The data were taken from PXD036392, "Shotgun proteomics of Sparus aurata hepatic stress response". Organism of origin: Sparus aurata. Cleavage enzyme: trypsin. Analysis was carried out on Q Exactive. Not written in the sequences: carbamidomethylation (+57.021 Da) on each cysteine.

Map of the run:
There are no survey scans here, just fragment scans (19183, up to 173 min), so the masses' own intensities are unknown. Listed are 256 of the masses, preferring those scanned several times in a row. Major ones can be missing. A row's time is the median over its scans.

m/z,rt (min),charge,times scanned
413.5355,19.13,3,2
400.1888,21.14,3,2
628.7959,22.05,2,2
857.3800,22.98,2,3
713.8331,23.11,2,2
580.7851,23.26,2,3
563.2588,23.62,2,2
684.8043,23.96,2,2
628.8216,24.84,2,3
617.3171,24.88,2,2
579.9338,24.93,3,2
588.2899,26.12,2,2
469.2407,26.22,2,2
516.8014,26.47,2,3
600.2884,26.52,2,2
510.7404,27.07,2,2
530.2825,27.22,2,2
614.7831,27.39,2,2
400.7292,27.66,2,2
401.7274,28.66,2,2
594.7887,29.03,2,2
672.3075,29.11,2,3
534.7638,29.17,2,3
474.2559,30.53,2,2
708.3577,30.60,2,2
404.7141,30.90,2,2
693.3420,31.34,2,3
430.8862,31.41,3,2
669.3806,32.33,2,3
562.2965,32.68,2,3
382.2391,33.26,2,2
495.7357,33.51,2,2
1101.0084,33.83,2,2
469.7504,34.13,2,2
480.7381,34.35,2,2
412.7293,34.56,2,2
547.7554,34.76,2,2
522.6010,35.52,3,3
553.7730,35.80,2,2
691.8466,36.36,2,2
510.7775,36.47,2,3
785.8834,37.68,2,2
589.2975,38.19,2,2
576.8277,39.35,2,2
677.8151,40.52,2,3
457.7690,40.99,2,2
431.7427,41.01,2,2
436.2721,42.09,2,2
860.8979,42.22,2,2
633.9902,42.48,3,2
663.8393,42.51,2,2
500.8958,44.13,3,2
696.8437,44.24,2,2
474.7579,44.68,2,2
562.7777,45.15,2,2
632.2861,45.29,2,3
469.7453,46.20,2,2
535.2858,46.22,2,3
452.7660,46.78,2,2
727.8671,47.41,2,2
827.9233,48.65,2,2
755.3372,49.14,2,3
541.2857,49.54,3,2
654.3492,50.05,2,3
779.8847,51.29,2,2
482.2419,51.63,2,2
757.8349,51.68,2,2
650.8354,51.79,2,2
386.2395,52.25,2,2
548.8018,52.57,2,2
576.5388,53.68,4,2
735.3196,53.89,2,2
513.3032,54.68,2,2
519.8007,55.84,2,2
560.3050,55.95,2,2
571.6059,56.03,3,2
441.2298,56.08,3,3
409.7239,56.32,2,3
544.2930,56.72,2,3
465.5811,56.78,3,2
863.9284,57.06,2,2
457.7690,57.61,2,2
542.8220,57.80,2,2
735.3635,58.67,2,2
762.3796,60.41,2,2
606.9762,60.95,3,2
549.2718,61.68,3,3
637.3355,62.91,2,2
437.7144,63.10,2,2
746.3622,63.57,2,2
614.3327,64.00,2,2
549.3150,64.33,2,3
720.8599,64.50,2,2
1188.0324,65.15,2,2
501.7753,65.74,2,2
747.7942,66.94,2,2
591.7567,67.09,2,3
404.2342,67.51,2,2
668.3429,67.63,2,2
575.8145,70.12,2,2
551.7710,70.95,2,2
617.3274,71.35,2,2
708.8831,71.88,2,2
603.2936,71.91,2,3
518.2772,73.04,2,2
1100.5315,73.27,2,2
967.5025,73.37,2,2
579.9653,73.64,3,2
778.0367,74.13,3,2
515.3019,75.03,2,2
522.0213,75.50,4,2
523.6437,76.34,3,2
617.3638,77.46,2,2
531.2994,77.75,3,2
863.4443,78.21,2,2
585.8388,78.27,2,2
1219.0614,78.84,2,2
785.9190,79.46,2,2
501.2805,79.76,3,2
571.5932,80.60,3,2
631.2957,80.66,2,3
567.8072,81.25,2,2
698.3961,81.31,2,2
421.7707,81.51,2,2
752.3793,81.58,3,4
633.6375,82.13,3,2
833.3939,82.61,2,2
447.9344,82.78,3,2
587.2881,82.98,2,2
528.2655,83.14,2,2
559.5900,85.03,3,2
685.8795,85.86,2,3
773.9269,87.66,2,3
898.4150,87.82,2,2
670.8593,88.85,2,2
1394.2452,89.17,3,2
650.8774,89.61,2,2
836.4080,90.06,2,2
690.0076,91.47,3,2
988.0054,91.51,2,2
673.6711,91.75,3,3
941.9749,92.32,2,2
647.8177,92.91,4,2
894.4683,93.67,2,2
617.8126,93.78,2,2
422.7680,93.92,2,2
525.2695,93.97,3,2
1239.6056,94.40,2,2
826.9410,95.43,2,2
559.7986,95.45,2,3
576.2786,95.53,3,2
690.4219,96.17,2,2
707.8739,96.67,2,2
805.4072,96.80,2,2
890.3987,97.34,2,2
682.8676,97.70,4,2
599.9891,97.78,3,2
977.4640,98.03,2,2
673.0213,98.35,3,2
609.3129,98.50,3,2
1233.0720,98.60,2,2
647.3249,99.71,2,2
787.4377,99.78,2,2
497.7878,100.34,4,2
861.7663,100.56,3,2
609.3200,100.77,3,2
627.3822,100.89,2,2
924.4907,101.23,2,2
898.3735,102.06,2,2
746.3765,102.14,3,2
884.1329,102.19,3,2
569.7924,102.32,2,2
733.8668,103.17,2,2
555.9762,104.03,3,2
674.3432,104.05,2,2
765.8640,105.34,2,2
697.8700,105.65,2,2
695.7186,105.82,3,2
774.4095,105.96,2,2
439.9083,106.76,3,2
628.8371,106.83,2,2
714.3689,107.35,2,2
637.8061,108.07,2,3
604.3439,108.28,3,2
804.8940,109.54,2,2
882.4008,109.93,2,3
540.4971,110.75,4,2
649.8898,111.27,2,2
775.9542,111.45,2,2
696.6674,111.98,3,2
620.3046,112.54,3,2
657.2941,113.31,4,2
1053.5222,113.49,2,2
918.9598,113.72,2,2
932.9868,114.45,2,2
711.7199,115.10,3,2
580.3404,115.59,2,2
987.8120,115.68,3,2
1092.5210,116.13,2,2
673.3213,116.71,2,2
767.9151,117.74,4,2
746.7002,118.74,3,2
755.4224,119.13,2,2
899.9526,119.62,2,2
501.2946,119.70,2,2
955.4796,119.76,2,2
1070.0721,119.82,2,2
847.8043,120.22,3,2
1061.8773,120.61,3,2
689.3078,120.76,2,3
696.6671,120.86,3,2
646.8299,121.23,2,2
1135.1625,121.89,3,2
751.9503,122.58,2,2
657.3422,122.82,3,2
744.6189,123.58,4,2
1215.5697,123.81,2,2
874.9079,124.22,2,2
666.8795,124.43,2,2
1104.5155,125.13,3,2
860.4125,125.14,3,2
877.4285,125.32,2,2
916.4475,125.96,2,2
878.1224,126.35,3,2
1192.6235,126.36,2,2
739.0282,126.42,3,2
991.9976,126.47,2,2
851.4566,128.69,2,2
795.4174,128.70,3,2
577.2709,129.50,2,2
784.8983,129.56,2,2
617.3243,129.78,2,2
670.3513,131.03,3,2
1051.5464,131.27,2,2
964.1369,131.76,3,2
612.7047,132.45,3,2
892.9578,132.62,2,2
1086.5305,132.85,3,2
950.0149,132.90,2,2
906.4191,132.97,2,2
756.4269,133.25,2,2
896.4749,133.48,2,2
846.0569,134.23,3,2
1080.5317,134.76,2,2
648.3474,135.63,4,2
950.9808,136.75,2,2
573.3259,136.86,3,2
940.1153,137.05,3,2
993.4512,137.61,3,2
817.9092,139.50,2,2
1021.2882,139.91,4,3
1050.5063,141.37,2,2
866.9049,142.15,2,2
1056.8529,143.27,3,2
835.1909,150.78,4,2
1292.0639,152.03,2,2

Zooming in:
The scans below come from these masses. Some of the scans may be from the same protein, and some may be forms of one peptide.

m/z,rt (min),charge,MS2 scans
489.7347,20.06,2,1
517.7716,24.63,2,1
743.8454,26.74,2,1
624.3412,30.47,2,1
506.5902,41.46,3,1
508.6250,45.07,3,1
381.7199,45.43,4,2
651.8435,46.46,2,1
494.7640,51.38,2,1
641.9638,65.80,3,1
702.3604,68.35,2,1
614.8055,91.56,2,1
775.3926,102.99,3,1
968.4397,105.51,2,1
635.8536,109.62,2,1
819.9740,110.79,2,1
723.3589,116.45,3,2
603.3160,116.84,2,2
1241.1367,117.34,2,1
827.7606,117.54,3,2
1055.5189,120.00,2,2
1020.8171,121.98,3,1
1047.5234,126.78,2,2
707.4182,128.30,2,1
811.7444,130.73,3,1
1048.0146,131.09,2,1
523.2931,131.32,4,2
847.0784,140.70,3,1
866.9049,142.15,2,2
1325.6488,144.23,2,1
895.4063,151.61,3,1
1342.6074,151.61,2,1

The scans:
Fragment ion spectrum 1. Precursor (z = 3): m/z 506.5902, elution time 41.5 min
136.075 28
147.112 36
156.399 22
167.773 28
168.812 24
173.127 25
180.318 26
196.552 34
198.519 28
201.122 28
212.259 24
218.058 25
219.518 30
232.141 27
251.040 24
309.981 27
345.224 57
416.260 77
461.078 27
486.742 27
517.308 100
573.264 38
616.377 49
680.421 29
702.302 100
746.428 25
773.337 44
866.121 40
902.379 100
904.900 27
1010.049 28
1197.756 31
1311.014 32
Proposed peptide: SREEAEAEVTALGR, 0.99
From: Tropomyosin alpha-3 chain-like (LOC115581997, A0A671UX99)
Peaks accounted for: {"y2 +GR": 232.14, "y3 +L": 345.22, "y4 +A": 416.26, "y5 +T": 517.31, "y6 +V": 616.38, "b5": 573.26, "b6 +E": 702.30, "b7 +A": 773.34, "b8 +E": 902.38, "internal-VT-CO": 173.13, "internal-VT": 201.12}

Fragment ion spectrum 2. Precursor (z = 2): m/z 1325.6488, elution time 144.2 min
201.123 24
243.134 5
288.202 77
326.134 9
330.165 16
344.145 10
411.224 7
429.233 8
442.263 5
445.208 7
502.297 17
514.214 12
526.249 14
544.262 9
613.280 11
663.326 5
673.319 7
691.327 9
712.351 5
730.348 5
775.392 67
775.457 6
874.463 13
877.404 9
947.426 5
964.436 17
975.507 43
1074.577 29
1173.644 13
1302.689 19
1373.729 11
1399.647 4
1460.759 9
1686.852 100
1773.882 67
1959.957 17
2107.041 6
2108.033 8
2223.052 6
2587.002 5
Proposed peptide: SIEVDFWSPESAEVVTVGTDVDIR, 0.99
From: Carboxypeptidase B (CPB1, A0A671XNG6)
Peaks accounted for: {"y2 +IR": 288.20, "y4 +VD": 502.30, "y7 +GTD": 775.39, "y8 +V": 874.46, "y9 +T": 975.51, "y10 +V": 1074.58, "y11 +V": 1173.64, "y12 +E": 1302.69, "y13 +A": 1373.73, "y14 +S": 1460.76, "y16 +PE": 1686.85, "y17 +S": 1773.88, "y18 +W": 1959.96, "y19 +F": 2107.04, "b2 +SI": 201.12, "b3 +E": 330.17, "b4 +V": 429.23, "b5 +D": 544.26, "b6 +F": 691.33, "b7 +W": 877.40, "b8 +S": 964.44, "b4-H2O": 411.22, "b5-H2O": 526.25, "b6-H2O": 673.32, "internal-IE": 243.13, "internal-EVD-H2O": 326.13, "internal-EVD": 344.15, "internal-PESAE": 514.21, "internal-PESAEV": 613.28, "y19 isotope": 2108.03}

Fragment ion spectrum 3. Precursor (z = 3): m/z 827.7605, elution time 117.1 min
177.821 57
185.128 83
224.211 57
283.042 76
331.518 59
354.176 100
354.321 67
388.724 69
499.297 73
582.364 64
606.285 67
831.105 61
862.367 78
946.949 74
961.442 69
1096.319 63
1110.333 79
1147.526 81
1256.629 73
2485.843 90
Proposed peptide: ALQQLGVTPQQAVWVDAEEDGVK, 0.60
From: Epoxide hydrolase 2, cytoplasmic (LOC115577027, A0A671Z0Y3), if the peptide is right
Peaks accounted for: {"y8": 862.37, "y9 +V": 961.44, "y10 +W": 1147.53, "b2 +AL": 185.13, "internal-PQQ": 354.18}

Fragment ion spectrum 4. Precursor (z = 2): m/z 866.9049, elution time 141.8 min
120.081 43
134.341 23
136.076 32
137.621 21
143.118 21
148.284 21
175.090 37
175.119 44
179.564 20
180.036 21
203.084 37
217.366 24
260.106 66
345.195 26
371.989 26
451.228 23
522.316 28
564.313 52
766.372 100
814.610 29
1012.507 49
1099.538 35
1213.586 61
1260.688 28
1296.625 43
Proposed peptide: AMGIM[Oxidation]NSFVSDIFER, 0.99
From: Histone H2A (A0A671TSD9)
Peaks accounted for: {"y1 +R": 175.12, "y3 +FE": 451.23, "y4 +I": 564.31, "y6 +SD": 766.37, "y8 +FV": 1012.51, "y9 +S": 1099.54, "y10 +N": 1213.59, "b2 +AM": 203.08, "b3 +G": 260.11, "y11-CH4SO": 1296.63, "a2": 175.09, "imm(F)": 120.08}

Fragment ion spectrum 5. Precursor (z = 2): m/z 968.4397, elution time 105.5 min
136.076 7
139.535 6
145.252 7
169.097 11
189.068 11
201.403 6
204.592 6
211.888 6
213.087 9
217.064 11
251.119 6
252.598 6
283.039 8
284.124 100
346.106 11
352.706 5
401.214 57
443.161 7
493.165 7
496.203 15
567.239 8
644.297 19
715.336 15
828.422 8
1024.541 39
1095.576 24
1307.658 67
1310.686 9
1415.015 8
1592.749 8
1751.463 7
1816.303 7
Proposed peptide: [Formyl]-GMEPADPDAPVLAAGDPER, 0.85
From: Uncharacterized oxidoreductase YjmC-like (LOC115587339, A0A671UD72)
Peaks accounted for: {"y3 +PER": 401.21, "y6 +AGD": 644.30, "y7 +A": 715.34, "y8 +L": 828.42, "y10 +PV": 1024.54, "y11 +A": 1095.58, "y13 +PD": 1307.66, "b2 +[Formyl]-GM": 217.06, "b3 +E": 346.11, "b4 +P": 443.16, "a2": 189.07, "internal-PA": 169.10, "internal-DP": 213.09, "internal-PAD": 284.12, "internal-PADPD": 496.20, "internal-PADPDA": 567.24}

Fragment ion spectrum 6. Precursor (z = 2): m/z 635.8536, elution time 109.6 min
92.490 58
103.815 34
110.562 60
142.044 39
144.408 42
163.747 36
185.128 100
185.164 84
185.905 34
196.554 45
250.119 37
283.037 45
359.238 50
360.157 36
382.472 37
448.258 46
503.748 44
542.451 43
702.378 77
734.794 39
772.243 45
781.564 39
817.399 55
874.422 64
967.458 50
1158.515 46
Proposed peptide: AILVGDLDDALR, 0.90
From: Epoxide hydrolase 2, cytoplasmic (LOC115577027, A0A671Z0Y3)
Peaks accounted for: {"y3 +ALR": 359.24, "y6 +LDD": 702.38, "y7 +D": 817.40, "y8 +G": 874.42, "b2 +AI": 185.13}

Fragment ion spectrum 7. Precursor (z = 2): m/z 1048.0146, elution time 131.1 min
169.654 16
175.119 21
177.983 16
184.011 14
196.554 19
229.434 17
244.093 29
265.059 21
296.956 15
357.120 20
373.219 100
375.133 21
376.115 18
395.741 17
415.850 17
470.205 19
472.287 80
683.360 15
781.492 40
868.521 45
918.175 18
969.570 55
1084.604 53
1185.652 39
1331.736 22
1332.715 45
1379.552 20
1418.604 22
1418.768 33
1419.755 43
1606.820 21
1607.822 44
Proposed peptide: ENMIGMSFTN[Deamidated]TSPLVVPTR, 0.99
From: Uncharacterized oxidoreductase YjmC-like (LOC115587339, A0A671UD72)
Peaks accounted for: {"y1 +R": 175.12, "y3 +PT": 373.22, "y4 +V": 472.29, "y7 +PLV": 781.49, "y8 +S": 868.52, "y9 +T": 969.57, "y10 +N[Deamidated]": 1084.60, "y11 +T": 1185.65, "y12 +F": 1332.72, "y13 +S": 1419.76, "y15 +GM": 1607.82, "b2 +EN": 244.09, "b3 +M": 375.13, "b3-H2O": 357.12, "b4-H2O": 470.21}

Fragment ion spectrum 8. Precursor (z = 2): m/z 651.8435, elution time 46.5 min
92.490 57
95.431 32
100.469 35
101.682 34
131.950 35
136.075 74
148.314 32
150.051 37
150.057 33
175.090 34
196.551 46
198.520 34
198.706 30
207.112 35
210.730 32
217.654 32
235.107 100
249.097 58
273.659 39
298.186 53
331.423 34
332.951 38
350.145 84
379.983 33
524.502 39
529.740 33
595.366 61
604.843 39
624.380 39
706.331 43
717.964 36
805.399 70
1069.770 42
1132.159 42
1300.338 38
Proposed peptide: YALTSGDHGIIR, 0.60
From: Coatomer subunit alpha (COPA, A0A671W9R9), if the peptide is right
Peaks accounted for: {"y5": 595.37, "b2 +YA": 235.11, "a2": 207.11, "imm(Y)": 136.08}

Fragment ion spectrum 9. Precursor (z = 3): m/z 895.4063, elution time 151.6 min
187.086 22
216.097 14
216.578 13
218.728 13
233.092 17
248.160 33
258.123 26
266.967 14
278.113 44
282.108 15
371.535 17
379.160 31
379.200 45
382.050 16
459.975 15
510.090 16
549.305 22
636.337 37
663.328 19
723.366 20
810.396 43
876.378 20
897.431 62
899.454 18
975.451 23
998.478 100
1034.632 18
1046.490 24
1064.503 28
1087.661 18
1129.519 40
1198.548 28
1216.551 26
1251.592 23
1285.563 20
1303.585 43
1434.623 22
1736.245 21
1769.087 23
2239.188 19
Proposed peptide: YNTWTDIVAWMSSMTSSSSGLMTK, 0.99
From: Carboxypeptidase B (CPB1, A0A671XNG6)
Peaks accounted for: {"y2 +TK": 248.16, "y3 +M": 379.20, "y5 +GL": 549.31, "y6 +S": 636.34, "y7 +S": 723.37, "y8 +S": 810.40, "y9 +S": 897.43, "y10 +T": 998.48, "y11 +M": 1129.52, "y12 +S": 1216.55, "y13 +S": 1303.59, "y14 +M": 1434.62, "b2 +YN": 278.11, "b3 +T": 379.16, "b9": 1064.50, "y12-H2O": 1198.55, "y13-H2O": 1285.56, "b7-H2O": 876.38, "b8-H2O": 975.45, "b9-H2O": 1046.49, "internal-NT": 216.10, "internal-AW": 258.12}

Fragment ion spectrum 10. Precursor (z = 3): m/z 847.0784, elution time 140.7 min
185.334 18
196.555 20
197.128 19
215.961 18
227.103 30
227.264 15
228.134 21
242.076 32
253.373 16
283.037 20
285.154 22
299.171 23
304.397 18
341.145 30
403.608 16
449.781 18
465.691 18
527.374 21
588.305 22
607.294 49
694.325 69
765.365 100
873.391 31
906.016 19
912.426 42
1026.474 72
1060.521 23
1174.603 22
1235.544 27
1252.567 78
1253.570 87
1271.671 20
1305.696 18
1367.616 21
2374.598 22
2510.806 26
Proposed peptide: VANLGQCFVAINPENFASGFNNR, 0.90
From: Uncharacterized oxidoreductase YjmC-like (LOC115587339, A0A671UD72)
Peaks accounted for: {"y5": 607.29, "y6 +S": 694.33, "y7 +A": 765.37, "y8 +F": 912.43, "y9 +N": 1026.47, "y11 +PE": 1252.57, "b3 +VAN": 285.15, "b10": 1060.52, "y11-NH3": 1235.54, "b8-NH3": 873.39, "internal-PE": 227.10, "internal-NL": 228.13, "internal-ANL": 299.17, "internal-NPE": 341.15, "y11 isotope": 1253.57}

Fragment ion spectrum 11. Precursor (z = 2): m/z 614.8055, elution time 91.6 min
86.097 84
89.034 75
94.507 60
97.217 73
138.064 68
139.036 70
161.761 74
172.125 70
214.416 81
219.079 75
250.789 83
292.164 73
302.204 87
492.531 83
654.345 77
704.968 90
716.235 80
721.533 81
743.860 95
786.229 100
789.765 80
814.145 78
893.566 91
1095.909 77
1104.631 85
Proposed peptide: SMAWVGSYSLK, 0.60
From: Tryptase-like (LOC115574953, A0A671U7T3), if the peptide is right
Peaks accounted for: {"y6": 654.35, "b2 +SM": 219.08, "imm(L/I)": 86.10}

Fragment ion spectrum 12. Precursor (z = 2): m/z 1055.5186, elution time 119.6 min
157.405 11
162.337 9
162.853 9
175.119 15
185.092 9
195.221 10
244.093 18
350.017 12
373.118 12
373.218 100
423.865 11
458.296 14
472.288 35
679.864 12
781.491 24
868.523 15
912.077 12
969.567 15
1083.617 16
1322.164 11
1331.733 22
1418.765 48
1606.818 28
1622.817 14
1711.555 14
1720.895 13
Relative to scan 7, this peptide measures about 15.01 Da heavier. Shared peaks include that scan's b2, y1, y3, y4, y7, y8 and y9.
Proposed peptide: ENM[Oxidation]IGMSFTNTSPLVVPTR, 0.95
From: Uncharacterized oxidoreductase YjmC-like (LOC115587339, A0A671UD72)
Peaks accounted for: {"y1 +R": 175.12, "y3 +PT": 373.22, "y4 +V": 472.29, "y7 +PLV": 781.49, "y8 +S": 868.52, "y9 +T": 969.57, "y10 +N": 1083.62, "y12 +FT": 1331.73, "y13 +S": 1418.77, "y15 +GM": 1606.82, "b2 +EN": 244.09, "b3-H2O": 373.12, "internal-SP": 185.09}

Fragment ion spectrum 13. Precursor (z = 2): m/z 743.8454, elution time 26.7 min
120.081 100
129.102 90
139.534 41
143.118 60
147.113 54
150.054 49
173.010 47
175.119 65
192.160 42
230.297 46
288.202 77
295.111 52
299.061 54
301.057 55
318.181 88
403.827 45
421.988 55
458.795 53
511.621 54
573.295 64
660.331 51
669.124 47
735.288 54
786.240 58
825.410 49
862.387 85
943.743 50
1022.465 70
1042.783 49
Proposed peptide: AVFM[Oxidation]SSTSSPSGANK, 0.90
From: E3 UFM1-protein ligase 1 (UFL1, A0A671U920)
Peaks accounted for: {"y1 +K": 147.11, "y6": 573.30, "y7 +S": 660.33, "y11": 1022.47, "b3 +AVF": 318.18, "y1-H2O": 129.10, "a2": 143.12, "imm(F)": 120.08}

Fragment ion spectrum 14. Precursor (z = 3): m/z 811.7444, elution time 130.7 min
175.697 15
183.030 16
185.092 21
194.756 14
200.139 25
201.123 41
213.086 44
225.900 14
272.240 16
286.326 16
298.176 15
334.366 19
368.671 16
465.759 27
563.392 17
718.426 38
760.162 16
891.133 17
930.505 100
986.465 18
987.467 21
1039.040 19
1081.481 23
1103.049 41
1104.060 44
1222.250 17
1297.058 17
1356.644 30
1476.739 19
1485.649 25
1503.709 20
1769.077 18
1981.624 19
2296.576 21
Proposed peptide: VEEMLSRPEEVGFPDLVTVMR, 0.60
From: Protein phosphatase 1B (PPM1B, A0A671XXE4), if the peptide is right
Peaks accounted for: {"y6": 718.43, "y8 +PD": 930.51, "y8 2+": 465.76, "y19 2+": 1103.05, "b12": 1356.64, "b13 +F": 1503.71, "a2": 201.12}

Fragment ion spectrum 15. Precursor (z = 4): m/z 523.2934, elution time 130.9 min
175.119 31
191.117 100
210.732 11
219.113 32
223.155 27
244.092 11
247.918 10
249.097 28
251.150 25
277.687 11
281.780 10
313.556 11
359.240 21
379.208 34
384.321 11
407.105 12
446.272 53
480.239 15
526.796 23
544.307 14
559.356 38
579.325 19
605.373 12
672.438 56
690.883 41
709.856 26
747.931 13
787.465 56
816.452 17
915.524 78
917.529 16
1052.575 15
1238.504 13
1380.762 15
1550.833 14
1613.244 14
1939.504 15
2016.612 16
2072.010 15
Proposed peptide: AFLQHILSQHQDLLSAIR, 0.99
From: ATP synthase subunit alpha (ATP5F1A, A0A671TQ15)
Peaks accounted for: {"y1 +R": 175.12, "y3 +AI": 359.24, "y4 +S": 446.27, "y5 +L": 559.36, "y6 +L": 672.44, "y7 +D": 787.47, "y8 +Q": 915.52, "y9 +H": 1052.58, "y9 2+": 526.80, "y12 +LSQ": 1380.76, "y12 2+": 690.88, "y14 3+ +HI": 544.31, "b2 +AF": 219.11, "b12 2+": 709.86, "a2": 191.12, "internal-HI-CO": 223.16, "internal-QD": 244.09, "internal-HI": 251.15, "internal-LQH": 379.21}

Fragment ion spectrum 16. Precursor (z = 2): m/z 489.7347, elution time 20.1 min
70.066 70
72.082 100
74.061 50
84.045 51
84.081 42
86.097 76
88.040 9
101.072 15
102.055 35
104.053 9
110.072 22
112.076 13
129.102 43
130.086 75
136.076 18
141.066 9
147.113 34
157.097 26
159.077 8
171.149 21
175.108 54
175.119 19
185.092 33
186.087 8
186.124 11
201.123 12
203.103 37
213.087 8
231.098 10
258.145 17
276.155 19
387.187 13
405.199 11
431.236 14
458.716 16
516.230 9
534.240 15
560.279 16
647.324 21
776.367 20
Proposed peptide: TTEIEEEK, 0.99
From: Protein disulfide-isomerase (LOC115582785, A0A671XF93)
Peaks accounted for: {"y1 +K": 147.11, "y2 +E": 276.16, "y3 +E": 405.20, "y4 +E": 534.24, "y5 +I": 647.32, "y6 +E": 776.37, "b2 +TT": 203.10, "y1-H2O": 129.10, "y1-NH3": 130.09, "y2-H2O": 258.15, "y3-H2O": 387.19, "y4-H2O": 516.23, "b2-H2O": 185.09, "a1": 74.06, "a2": 175.11, "internal-TE-H2O": 213.09, "internal-TE": 231.10, "imm(E-H2O)": 84.05, "imm(K-NH3)": 84.08, "imm(L/I)": 86.10, "imm(E)": 102.06}

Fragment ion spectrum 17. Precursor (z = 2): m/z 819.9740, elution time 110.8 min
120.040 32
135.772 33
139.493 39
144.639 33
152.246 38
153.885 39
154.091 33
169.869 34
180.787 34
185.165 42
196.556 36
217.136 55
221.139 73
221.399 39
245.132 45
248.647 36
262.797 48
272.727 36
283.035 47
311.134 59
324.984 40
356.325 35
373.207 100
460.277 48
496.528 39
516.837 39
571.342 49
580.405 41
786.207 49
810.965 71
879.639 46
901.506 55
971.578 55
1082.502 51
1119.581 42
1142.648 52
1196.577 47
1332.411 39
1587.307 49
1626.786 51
Proposed peptide: QAQNILTLSVVVPEK, 0.60
From: Citramalyl-CoA lyase, mitochondrial (CLYBL, A0A671U6K9), if the peptide is right
Peaks accounted for: {"y3 +PEK": 373.21, "y5 +VV": 571.34, "y9": 971.58, "b3-NH3": 311.13, "prec-H2O 2+": 810.97}

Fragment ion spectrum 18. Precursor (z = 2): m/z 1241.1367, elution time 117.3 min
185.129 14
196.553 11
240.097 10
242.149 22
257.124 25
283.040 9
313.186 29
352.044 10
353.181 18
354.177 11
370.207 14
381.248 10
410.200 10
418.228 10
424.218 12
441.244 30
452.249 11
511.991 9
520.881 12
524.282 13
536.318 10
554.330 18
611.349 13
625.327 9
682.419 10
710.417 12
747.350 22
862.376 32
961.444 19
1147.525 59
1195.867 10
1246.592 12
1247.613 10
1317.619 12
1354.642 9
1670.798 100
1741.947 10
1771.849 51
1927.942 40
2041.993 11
Proposed peptide: ALQQLGVTPQQAVWVDAEEDGVK, 0.99
From: Epoxide hydrolase 2, cytoplasmic (LOC115577027, A0A671Z0Y3)
Peaks accounted for: {"y4": 418.23, "y7 +AEE": 747.35, "y8 +D": 862.38, "y9 +V": 961.44, "y10 +W": 1147.53, "y11 +V": 1246.59, "y12 +A": 1317.62, "y15 +PQQ": 1670.80, "y16 +T": 1771.85, "y18 +GV": 1927.94, "b2 +AL": 185.13, "b3 +Q": 313.19, "b4 +Q": 441.24, "b5 +L": 554.33, "b6 +G": 611.35, "b7 +V": 710.42, "b4-NH3": 424.22, "b5-H2O": 536.32, "a7": 682.42, "internal-LQ": 242.15, "internal-QQ": 257.12, "internal-PQQ": 354.18, "internal-LQQ": 370.21, "internal-PQQAV": 524.28}

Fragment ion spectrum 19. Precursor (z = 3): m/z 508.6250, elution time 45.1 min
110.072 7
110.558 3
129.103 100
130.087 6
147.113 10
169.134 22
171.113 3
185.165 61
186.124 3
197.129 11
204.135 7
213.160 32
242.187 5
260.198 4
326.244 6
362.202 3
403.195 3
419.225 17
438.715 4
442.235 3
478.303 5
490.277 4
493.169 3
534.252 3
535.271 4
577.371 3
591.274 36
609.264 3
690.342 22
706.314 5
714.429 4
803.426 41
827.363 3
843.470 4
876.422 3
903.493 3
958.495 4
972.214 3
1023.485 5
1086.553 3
Proposed peptide: LKPVQDEHVAFIK, 0.90
From: Carboxypeptidase B (CPB1, A0A671XNG6)
Peaks accounted for: {"y1 +K": 147.11, "y2 +I": 260.20, "y3 2+ +F": 204.14, "y4 +A": 478.30, "y5 +V": 577.37, "y6 +H": 714.43, "y7 +E": 843.47, "y8 +D": 958.50, "y9 +Q": 1086.55, "b2 +LK": 242.19, "y1-H2O": 129.10, "y1-NH3": 130.09, "y9-NH3 2+": 535.27, "imm(H)": 110.07}

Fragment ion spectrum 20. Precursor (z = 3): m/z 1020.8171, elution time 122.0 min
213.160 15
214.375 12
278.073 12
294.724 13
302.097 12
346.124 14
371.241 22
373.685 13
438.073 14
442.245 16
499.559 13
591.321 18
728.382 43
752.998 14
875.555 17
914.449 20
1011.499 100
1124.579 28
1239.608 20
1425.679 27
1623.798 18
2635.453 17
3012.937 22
Proposed peptide: AISEEGDVLLAYEMNGEDIPADHGYPVR, 0.90
From: Sulfite oxidase, mitochondrial (SUOX, A0A671Y9Y1)
Peaks accounted for: {"y3 +PVR": 371.24, "y5 +GY": 591.32, "y6 +H": 728.38, "y9 +PAD": 1011.50, "y10 +I": 1124.58, "y11 +D": 1239.61, "y13 +GE": 1425.68, "b9": 914.45, "internal-VL": 213.16, "internal-EGD": 302.10, "internal-SEE": 346.12}

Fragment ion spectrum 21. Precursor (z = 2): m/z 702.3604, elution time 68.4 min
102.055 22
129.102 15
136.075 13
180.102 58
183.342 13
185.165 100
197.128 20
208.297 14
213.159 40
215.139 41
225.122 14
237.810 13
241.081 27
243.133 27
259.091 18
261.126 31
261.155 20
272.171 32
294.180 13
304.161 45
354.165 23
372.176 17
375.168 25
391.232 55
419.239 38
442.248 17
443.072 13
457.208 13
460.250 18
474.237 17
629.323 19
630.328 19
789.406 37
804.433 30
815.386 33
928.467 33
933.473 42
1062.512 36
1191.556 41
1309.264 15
Proposed peptide: VLEEETGQVFPR, 0.99
From: 5-oxoprolinase, ATP-hydrolysing (OPLAH, A0A671WEW8)
Peaks accounted for: {"y2 +PR": 272.17, "y3 +F": 419.24, "y7": 804.43, "y8 +E": 933.47, "y9 +E": 1062.51, "y10 +E": 1191.56, "b2 +VL": 213.16, "a2": 185.17, "internal-LEE-H2O": 354.17, "internal-LEE": 372.18, "imm(E)": 102.06}

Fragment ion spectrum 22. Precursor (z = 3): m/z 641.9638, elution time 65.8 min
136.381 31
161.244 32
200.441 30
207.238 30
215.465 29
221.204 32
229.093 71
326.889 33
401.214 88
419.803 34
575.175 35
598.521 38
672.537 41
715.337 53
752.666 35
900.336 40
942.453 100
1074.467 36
Proposed peptide: GM[Oxidation]EPADPDAPVLAAGDPER, 0.60
From: Uncharacterized oxidoreductase YjmC-like (LOC115587339, A0A671UD72), if the peptide is right
Peaks accounted for: {"y3 +PER": 401.21, "y7": 715.34, "b9": 900.34}

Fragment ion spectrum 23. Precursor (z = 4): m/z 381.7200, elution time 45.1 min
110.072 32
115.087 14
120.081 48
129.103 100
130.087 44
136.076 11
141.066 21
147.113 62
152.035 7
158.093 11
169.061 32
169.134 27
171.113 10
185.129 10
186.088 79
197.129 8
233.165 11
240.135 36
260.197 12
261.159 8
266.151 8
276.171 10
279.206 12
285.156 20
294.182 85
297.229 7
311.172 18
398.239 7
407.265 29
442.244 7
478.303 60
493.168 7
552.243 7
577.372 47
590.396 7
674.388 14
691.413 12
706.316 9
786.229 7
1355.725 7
Same neutral mass as scan 19, at another charge and at about the same time. Shared peaks include that scan's y1, y2, y4 and y5.
Proposed peptide: LKPVQDEHVAFIK, 0.90
From: Carboxypeptidase B (CPB1, A0A671XNG6)
Peaks accounted for: {"y1 +K": 147.11, "y2 +I": 260.20, "y3 +F": 407.27, "y4 +A": 478.30, "y5 +V": 577.37, "y1-H2O": 129.10, "y1-NH3": 130.09, "internal-PVQDEH": 706.32, "imm(H)": 110.07, "imm(F)": 120.08}

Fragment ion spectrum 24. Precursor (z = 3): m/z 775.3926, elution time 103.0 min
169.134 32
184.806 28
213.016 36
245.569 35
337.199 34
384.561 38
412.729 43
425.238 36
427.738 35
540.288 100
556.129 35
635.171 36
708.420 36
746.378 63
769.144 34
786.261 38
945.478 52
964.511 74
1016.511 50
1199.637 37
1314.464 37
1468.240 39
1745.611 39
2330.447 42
Proposed peptide: RTGPGAPVLDSADAAAQFIDSHK, 0.60
From: Protein disulfide-isomerase (LOC115582785, A0A671XF93), if the peptide is right
Peaks accounted for: {"y6": 746.38, "y8 +AQ": 945.48, "y9 +A": 1016.51, "b6": 540.29, "b10": 964.51, "internal-PVLD": 425.24}

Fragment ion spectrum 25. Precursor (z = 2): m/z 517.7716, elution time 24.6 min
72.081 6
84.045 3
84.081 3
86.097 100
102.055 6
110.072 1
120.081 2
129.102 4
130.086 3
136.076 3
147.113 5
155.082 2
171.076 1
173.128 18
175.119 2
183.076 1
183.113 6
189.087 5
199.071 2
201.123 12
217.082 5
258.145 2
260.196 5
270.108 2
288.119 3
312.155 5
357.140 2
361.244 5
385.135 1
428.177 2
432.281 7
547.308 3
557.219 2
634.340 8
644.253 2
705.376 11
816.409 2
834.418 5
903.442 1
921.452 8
Proposed peptide: ISEASDATLK, 0.99
From: ATP synthase subunit alpha (ATP5F1A, A0A671TQ15)
Peaks accounted for: {"y1 +K": 147.11, "y2 +L": 260.20, "y3 +T": 361.24, "y4 +A": 432.28, "y5 +D": 547.31, "y6 +S": 634.34, "y7 +A": 705.38, "y8 +E": 834.42, "y9 +S": 921.45, "b2 +IS": 201.12, "y1-H2O": 129.10, "y1-NH3": 130.09, "y8-H2O": 816.41, "y9-H2O": 903.44, "b2-H2O": 183.11, "b3-H2O": 312.16, "a2": 173.13, "internal-SE-CO": 189.09, "internal-SE-H2O": 199.07, "internal-SE": 217.08, "internal-SEA-H2O": 270.11, "internal-SEA": 288.12, "imm(E-H2O)": 84.05, "imm(K-NH3)": 84.08, "imm(L/I)": 86.10, "imm(E)": 102.06}

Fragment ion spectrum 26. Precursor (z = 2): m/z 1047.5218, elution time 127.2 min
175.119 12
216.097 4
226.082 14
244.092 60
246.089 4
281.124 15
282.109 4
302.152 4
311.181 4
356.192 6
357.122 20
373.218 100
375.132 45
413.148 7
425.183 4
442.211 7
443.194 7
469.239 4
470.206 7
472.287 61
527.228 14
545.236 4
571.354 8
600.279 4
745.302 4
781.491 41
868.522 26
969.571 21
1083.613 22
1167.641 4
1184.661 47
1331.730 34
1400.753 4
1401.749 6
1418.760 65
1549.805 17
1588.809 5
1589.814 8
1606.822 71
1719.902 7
Compared with scan 7, this peptide measures about 0.99 Da lighter. The peaks in common include that scan's b2, b3, y1, y3, y4, y7, y8 and y9. Moved by the same mass: that scan's y10 to 1083.61, y11 to 1184.66, y12 to 1331.73, y13 to 1418.76, y15 to 1606.82.
Proposed peptide: ENMIGMSFTNTSPLVVPTR, 0.99
From: Uncharacterized oxidoreductase YjmC-like (LOC115587339, A0A671UD72)
Peaks accounted for: {"y1 +R": 175.12, "y3 +PT": 373.22, "y4 +V": 472.29, "y5 +V": 571.35, "y7 +PL": 781.49, "y8 +S": 868.52, "y9 +T": 969.57, "y10 +N": 1083.61, "y11 +T": 1184.66, "y12 +F": 1331.73, "y13 +S": 1418.76, "y14 +M": 1549.81, "y15 +G": 1606.82, "y16 +I": 1719.90, "b2 +EN": 244.09, "b3 +M": 375.13, "b5 +IG": 545.24, "y3-NH3": 356.19, "y11-NH3": 1167.64, "y13-H2O": 1400.75, "y15-H2O": 1588.81, "b2-H2O": 226.08, "b3-H2O": 357.12, "b4-H2O": 470.21, "b5-H2O": 527.23, "b7-H2O": 745.30, "a2": 216.10, "internal-NM": 246.09, "internal-MIG": 302.15, "y13-H2O isotope": 1401.75, "y15-H2O isotope": 1589.81}

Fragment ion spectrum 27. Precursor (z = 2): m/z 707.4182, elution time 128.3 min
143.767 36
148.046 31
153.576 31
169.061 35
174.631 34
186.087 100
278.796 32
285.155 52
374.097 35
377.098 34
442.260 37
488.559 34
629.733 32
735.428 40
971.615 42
Proposed peptide: GQVSAITVVALLDK, 0.60
From: Caveolae associated protein 2a (CAVIN2, A0A671W2Q9), if the peptide is right
Peaks accounted for: {"y9": 971.62, "b2 +GQ": 186.09, "b3 +V": 285.16, "b2-NH3": 169.06}

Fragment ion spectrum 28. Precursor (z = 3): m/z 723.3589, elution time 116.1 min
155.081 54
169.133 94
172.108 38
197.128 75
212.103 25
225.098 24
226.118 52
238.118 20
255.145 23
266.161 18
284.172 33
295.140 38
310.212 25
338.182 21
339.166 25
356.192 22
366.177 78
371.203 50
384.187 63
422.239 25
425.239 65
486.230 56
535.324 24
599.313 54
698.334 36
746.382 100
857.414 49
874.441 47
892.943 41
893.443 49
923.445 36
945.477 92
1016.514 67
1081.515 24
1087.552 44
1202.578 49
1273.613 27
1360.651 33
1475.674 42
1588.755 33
Proposed peptide: TGPGAPVLDSADAAAQFIDSHK, 0.99
From: Protein disulfide-isomerase (LOC115582785, A0A671XF93)
Peaks accounted for: {"y2 +HK": 284.17, "y3 +S": 371.20, "y4 +D": 486.23, "y5 +I": 599.31, "y6 +F": 746.38, "y7 +Q": 874.44, "y8 +A": 945.48, "y9 +A": 1016.51, "y10 +A": 1087.55, "y11 +D": 1202.58, "y12 +A": 1273.61, "y13 +S": 1360.65, "y14 +D": 1475.67, "y15 +L": 1588.76, "y17 2+ +PV": 892.94, "b5": 384.19, "b12": 1081.52, "y2-H2O": 266.16, "y7-NH3": 857.41, "b3-H2O": 238.12, "b4-H2O": 295.14, "b5-H2O": 366.18, "a5": 356.19, "internal-GP": 155.08, "internal-PV-CO": 169.13, "internal-PV": 197.13, "internal-GPG": 212.10, "internal-SH": 225.10, "internal-PGA": 226.12, "internal-PVL": 310.21, "internal-PGAPV": 422.24, "internal-PVLD": 425.24, "internal-PGAPVL": 535.32, "y17 2+ isotope": 893.44}

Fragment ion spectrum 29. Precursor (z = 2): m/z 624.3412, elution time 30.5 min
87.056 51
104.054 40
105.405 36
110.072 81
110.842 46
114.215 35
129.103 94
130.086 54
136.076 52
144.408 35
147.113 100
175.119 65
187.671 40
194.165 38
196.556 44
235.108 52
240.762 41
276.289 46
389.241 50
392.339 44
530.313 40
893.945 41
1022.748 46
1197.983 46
Proposed peptide: no reliable match

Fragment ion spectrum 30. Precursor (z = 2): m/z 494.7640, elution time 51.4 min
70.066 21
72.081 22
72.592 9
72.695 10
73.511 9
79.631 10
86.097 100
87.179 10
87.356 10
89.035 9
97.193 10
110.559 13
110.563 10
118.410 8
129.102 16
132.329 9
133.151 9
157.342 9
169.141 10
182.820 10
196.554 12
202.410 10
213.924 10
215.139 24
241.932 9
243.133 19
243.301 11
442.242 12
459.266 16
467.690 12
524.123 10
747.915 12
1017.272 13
Proposed peptide: IETWANVR, 0.90
From: Tryptase-like (LOC115574953, A0A671U7T3)
Peaks accounted for: {"y4": 459.27, "b2 +IE": 243.13, "y4-NH3": 442.24, "a2": 215.14, "imm(V)": 72.08, "imm(L/I)": 86.10}

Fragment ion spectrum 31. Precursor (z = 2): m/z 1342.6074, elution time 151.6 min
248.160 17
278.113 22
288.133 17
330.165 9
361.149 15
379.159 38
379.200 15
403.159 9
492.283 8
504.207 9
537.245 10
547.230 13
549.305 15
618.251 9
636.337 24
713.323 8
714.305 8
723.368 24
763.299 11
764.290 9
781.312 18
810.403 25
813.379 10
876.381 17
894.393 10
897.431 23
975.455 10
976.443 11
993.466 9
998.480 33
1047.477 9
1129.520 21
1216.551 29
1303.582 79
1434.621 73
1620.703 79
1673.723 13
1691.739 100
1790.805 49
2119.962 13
Same neutral mass as scan 9, in a different charge state and at about the same time. Shared peaks include that scan's y7, y8, y9, y10, y11, y12, y13 and y14.
Proposed peptide: YNTWTDIVAWMSSMTSSSSGLMTK, 0.99
From: Carboxypeptidase B (CPB1, A0A671XNG6)
Peaks accounted for: {"y2 +TK": 248.16, "y3 +M": 379.20, "y4 +L": 492.28, "y5 +G": 549.31, "y6 +S": 636.34, "y7 +S": 723.37, "y8 +S": 810.40, "y9 +S": 897.43, "y10 +T": 998.48, "y11 +M": 1129.52, "y12 +S": 1216.55, "y13 +S": 1303.58, "y14 +M": 1434.62, "y15 +W": 1620.70, "y16 +A": 1691.74, "y17 +V": 1790.81, "y20 +TDI": 2119.96, "b2 +YN": 278.11, "b3 +T": 379.16, "b6 +WTD": 781.31, "b7 +I": 894.39, "b8 +V": 993.47, "y16-H2O": 1673.72, "b3-H2O": 361.15, "b4-H2O": 547.23, "b6-H2O": 763.30, "b6-NH3": 764.29, "b7-H2O": 876.38, "b8-H2O": 975.46, "b8-NH3": 976.44, "b9-NH3": 1047.48, "internal-TW": 288.13, "internal-TDI": 330.17, "internal-WTD": 403.16, "internal-TWTD": 504.21}

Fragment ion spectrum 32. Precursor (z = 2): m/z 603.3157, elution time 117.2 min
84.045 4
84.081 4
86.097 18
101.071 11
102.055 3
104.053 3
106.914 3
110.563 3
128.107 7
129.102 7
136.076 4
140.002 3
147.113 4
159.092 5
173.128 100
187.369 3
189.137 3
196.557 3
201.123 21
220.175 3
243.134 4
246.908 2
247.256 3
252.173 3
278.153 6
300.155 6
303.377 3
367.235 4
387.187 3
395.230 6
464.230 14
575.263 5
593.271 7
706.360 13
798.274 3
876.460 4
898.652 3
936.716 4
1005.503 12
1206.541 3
Proposed peptide: TVEGIIEWMK, 0.99
From: Protein disulfide-isomerase (LOC115582785, A0A671XF93)
Peaks accounted for: {"y1 +K": 147.11, "y2 +M": 278.15, "y3 +W": 464.23, "y4 +E": 593.27, "y5 +I": 706.36, "y7 +GI": 876.46, "y8 +E": 1005.50, "b2 +TV": 201.12, "b4 +EG": 387.19, "y1-H2O": 129.10, "y4-H2O": 575.26, "a2": 173.13, "internal-IE": 243.13, "internal-EGI": 300.16, "imm(E-H2O)": 84.05, "imm(K-NH3)": 84.08, "imm(L/I)": 86.10, "imm(E)": 102.06, "imm(M)": 104.05, "imm(W)": 159.09}

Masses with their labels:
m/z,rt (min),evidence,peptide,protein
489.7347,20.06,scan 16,TTEIEEEK,Protein disulfide-isomerase (A0A671XF93)
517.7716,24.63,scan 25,ISEASDATLK,ATP5F1A
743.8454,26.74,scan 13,AVFM[Oxidation]SSTSSPSGANK,UFL1
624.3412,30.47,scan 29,unlabelled,-
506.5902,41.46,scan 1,SREEAEAEVTALGR,Tropomyosin alpha-3 chain-like (A0A671UX99)
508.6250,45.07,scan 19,LKPVQDEHVAFIK,CPB1
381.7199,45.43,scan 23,LKPVQDEHVAFIK,CPB1
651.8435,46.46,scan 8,YALTSGDHGIIR (uncertain),"COPA, if the peptide is right"
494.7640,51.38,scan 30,IETWANVR,Tryptase-like (A0A671U7T3)
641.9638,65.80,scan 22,GM[Oxidation]EPADPDAPVLAAGDPER (uncertain),"Uncharacterized oxidoreductase YjmC-like (A0A671UD72), if the peptide is right"
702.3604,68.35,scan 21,VLEEETGQVFPR,OPLAH
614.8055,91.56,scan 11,SMAWVGSYSLK (uncertain),"Tryptase-like (A0A671U7T3), if the peptide is right"
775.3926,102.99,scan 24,RTGPGAPVLDSADAAAQFIDSHK (uncertain),"Protein disulfide-isomerase (A0A671XF93), if the peptide is right"
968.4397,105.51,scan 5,[Formyl]-GMEPADPDAPVLAAGDPER,Uncharacterized oxidoreductase YjmC-like (A0A671UD72)
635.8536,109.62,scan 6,AILVGDLDDALR,"Epoxide hydrolase 2, cytoplasmic (A0A671Z0Y3)"
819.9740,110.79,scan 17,QAQNILTLSVVVPEK (uncertain),"CLYBL, if the peptide is right"
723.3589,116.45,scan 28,TGPGAPVLDSADAAAQFIDSHK,Protein disulfide-isomerase (A0A671XF93)
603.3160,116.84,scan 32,TVEGIIEWMK,Protein disulfide-isomerase (A0A671XF93)
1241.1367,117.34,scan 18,ALQQLGVTPQQAVWVDAEEDGVK,"Epoxide hydrolase 2, cytoplasmic (A0A671Z0Y3)"
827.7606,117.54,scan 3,ALQQLGVTPQQAVWVDAEEDGVK (uncertain),"Epoxide hydrolase 2, cytoplasmic (A0A671Z0Y3), if the peptide is right"
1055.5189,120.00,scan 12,ENM[Oxidation]IGMSFTNTSPLVVPTR,Uncharacterized oxidoreductase YjmC-like (A0A671UD72)
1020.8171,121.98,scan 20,AISEEGDVLLAYEMNGEDIPADHGYPVR,SUOX
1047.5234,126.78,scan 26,ENMIGMSFTNTSPLVVPTR,Uncharacterized oxidoreductase YjmC-like (A0A671UD72)
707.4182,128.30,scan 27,GQVSAITVVALLDK (uncertain),"CAVIN2, if the peptide is right"
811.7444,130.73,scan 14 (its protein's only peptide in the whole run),VEEMLSRPEEVGFPDLVTVMR (uncertain),"PPM1B, if the peptide is right (rests on one peptide)"
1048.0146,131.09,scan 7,ENMIGMSFTN[Deamidated]TSPLVVPTR,Uncharacterized oxidoreductase YjmC-like (A0A671UD72)
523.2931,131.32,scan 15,AFLQHILSQHQDLLSAIR,ATP5F1A
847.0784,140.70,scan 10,VANLGQCFVAINPENFASGFNNR,Uncharacterized oxidoreductase YjmC-like (A0A671UD72)
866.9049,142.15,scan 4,AMGIM[Oxidation]NSFVSDIFER,Histone H2A (A0A671TSD9)
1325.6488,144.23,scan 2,SIEVDFWSPESAEVVTVGTDVDIR,CPB1
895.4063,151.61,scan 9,YNTWTDIVAWMSSMTSSSSGLMTK,CPB1
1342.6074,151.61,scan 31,YNTWTDIVAWMSSMTSSSSGLMTK,CPB1

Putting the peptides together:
- Scans 2, 9, 19, 23 and 31: 3 peptides of Carboxypeptidase B (CPB1, A0A671XNG6). These scans cover residues 29-41, 46-69 and 118-141 of its 417 residues.
- Scans 5, 7, 10, 12 and 26: 3 peptides of Uncharacterized oxidoreductase YjmC-like (LOC115587339, A0A671UD72). These scans cover residues 133-151, 269-291 and 301-319 of its 362 residues. Scan 22 may belong here too.
- Scans 6 and 18: 2 peptides of Epoxide hydrolase 2, cytoplasmic (LOC115577027, A0A671Z0Y3). These scans cover residues 169-191 and 200-211 of its 561 residues. Scan 3 may belong here too.
- Scans 15 and 25: 2 peptides of ATP synthase subunit alpha (ATP5F1A, A0A671TQ15). These scans cover residues 519-536 and 541-550 of its 561 residues.
- Scans 16, 28 and 32: 3 peptides of Protein disulfide-isomerase (LOC115582785, A0A671XF93). These scans cover residues 64-71, 168-177 and 180-201 of its 604 residues. Scan 24 may belong here too.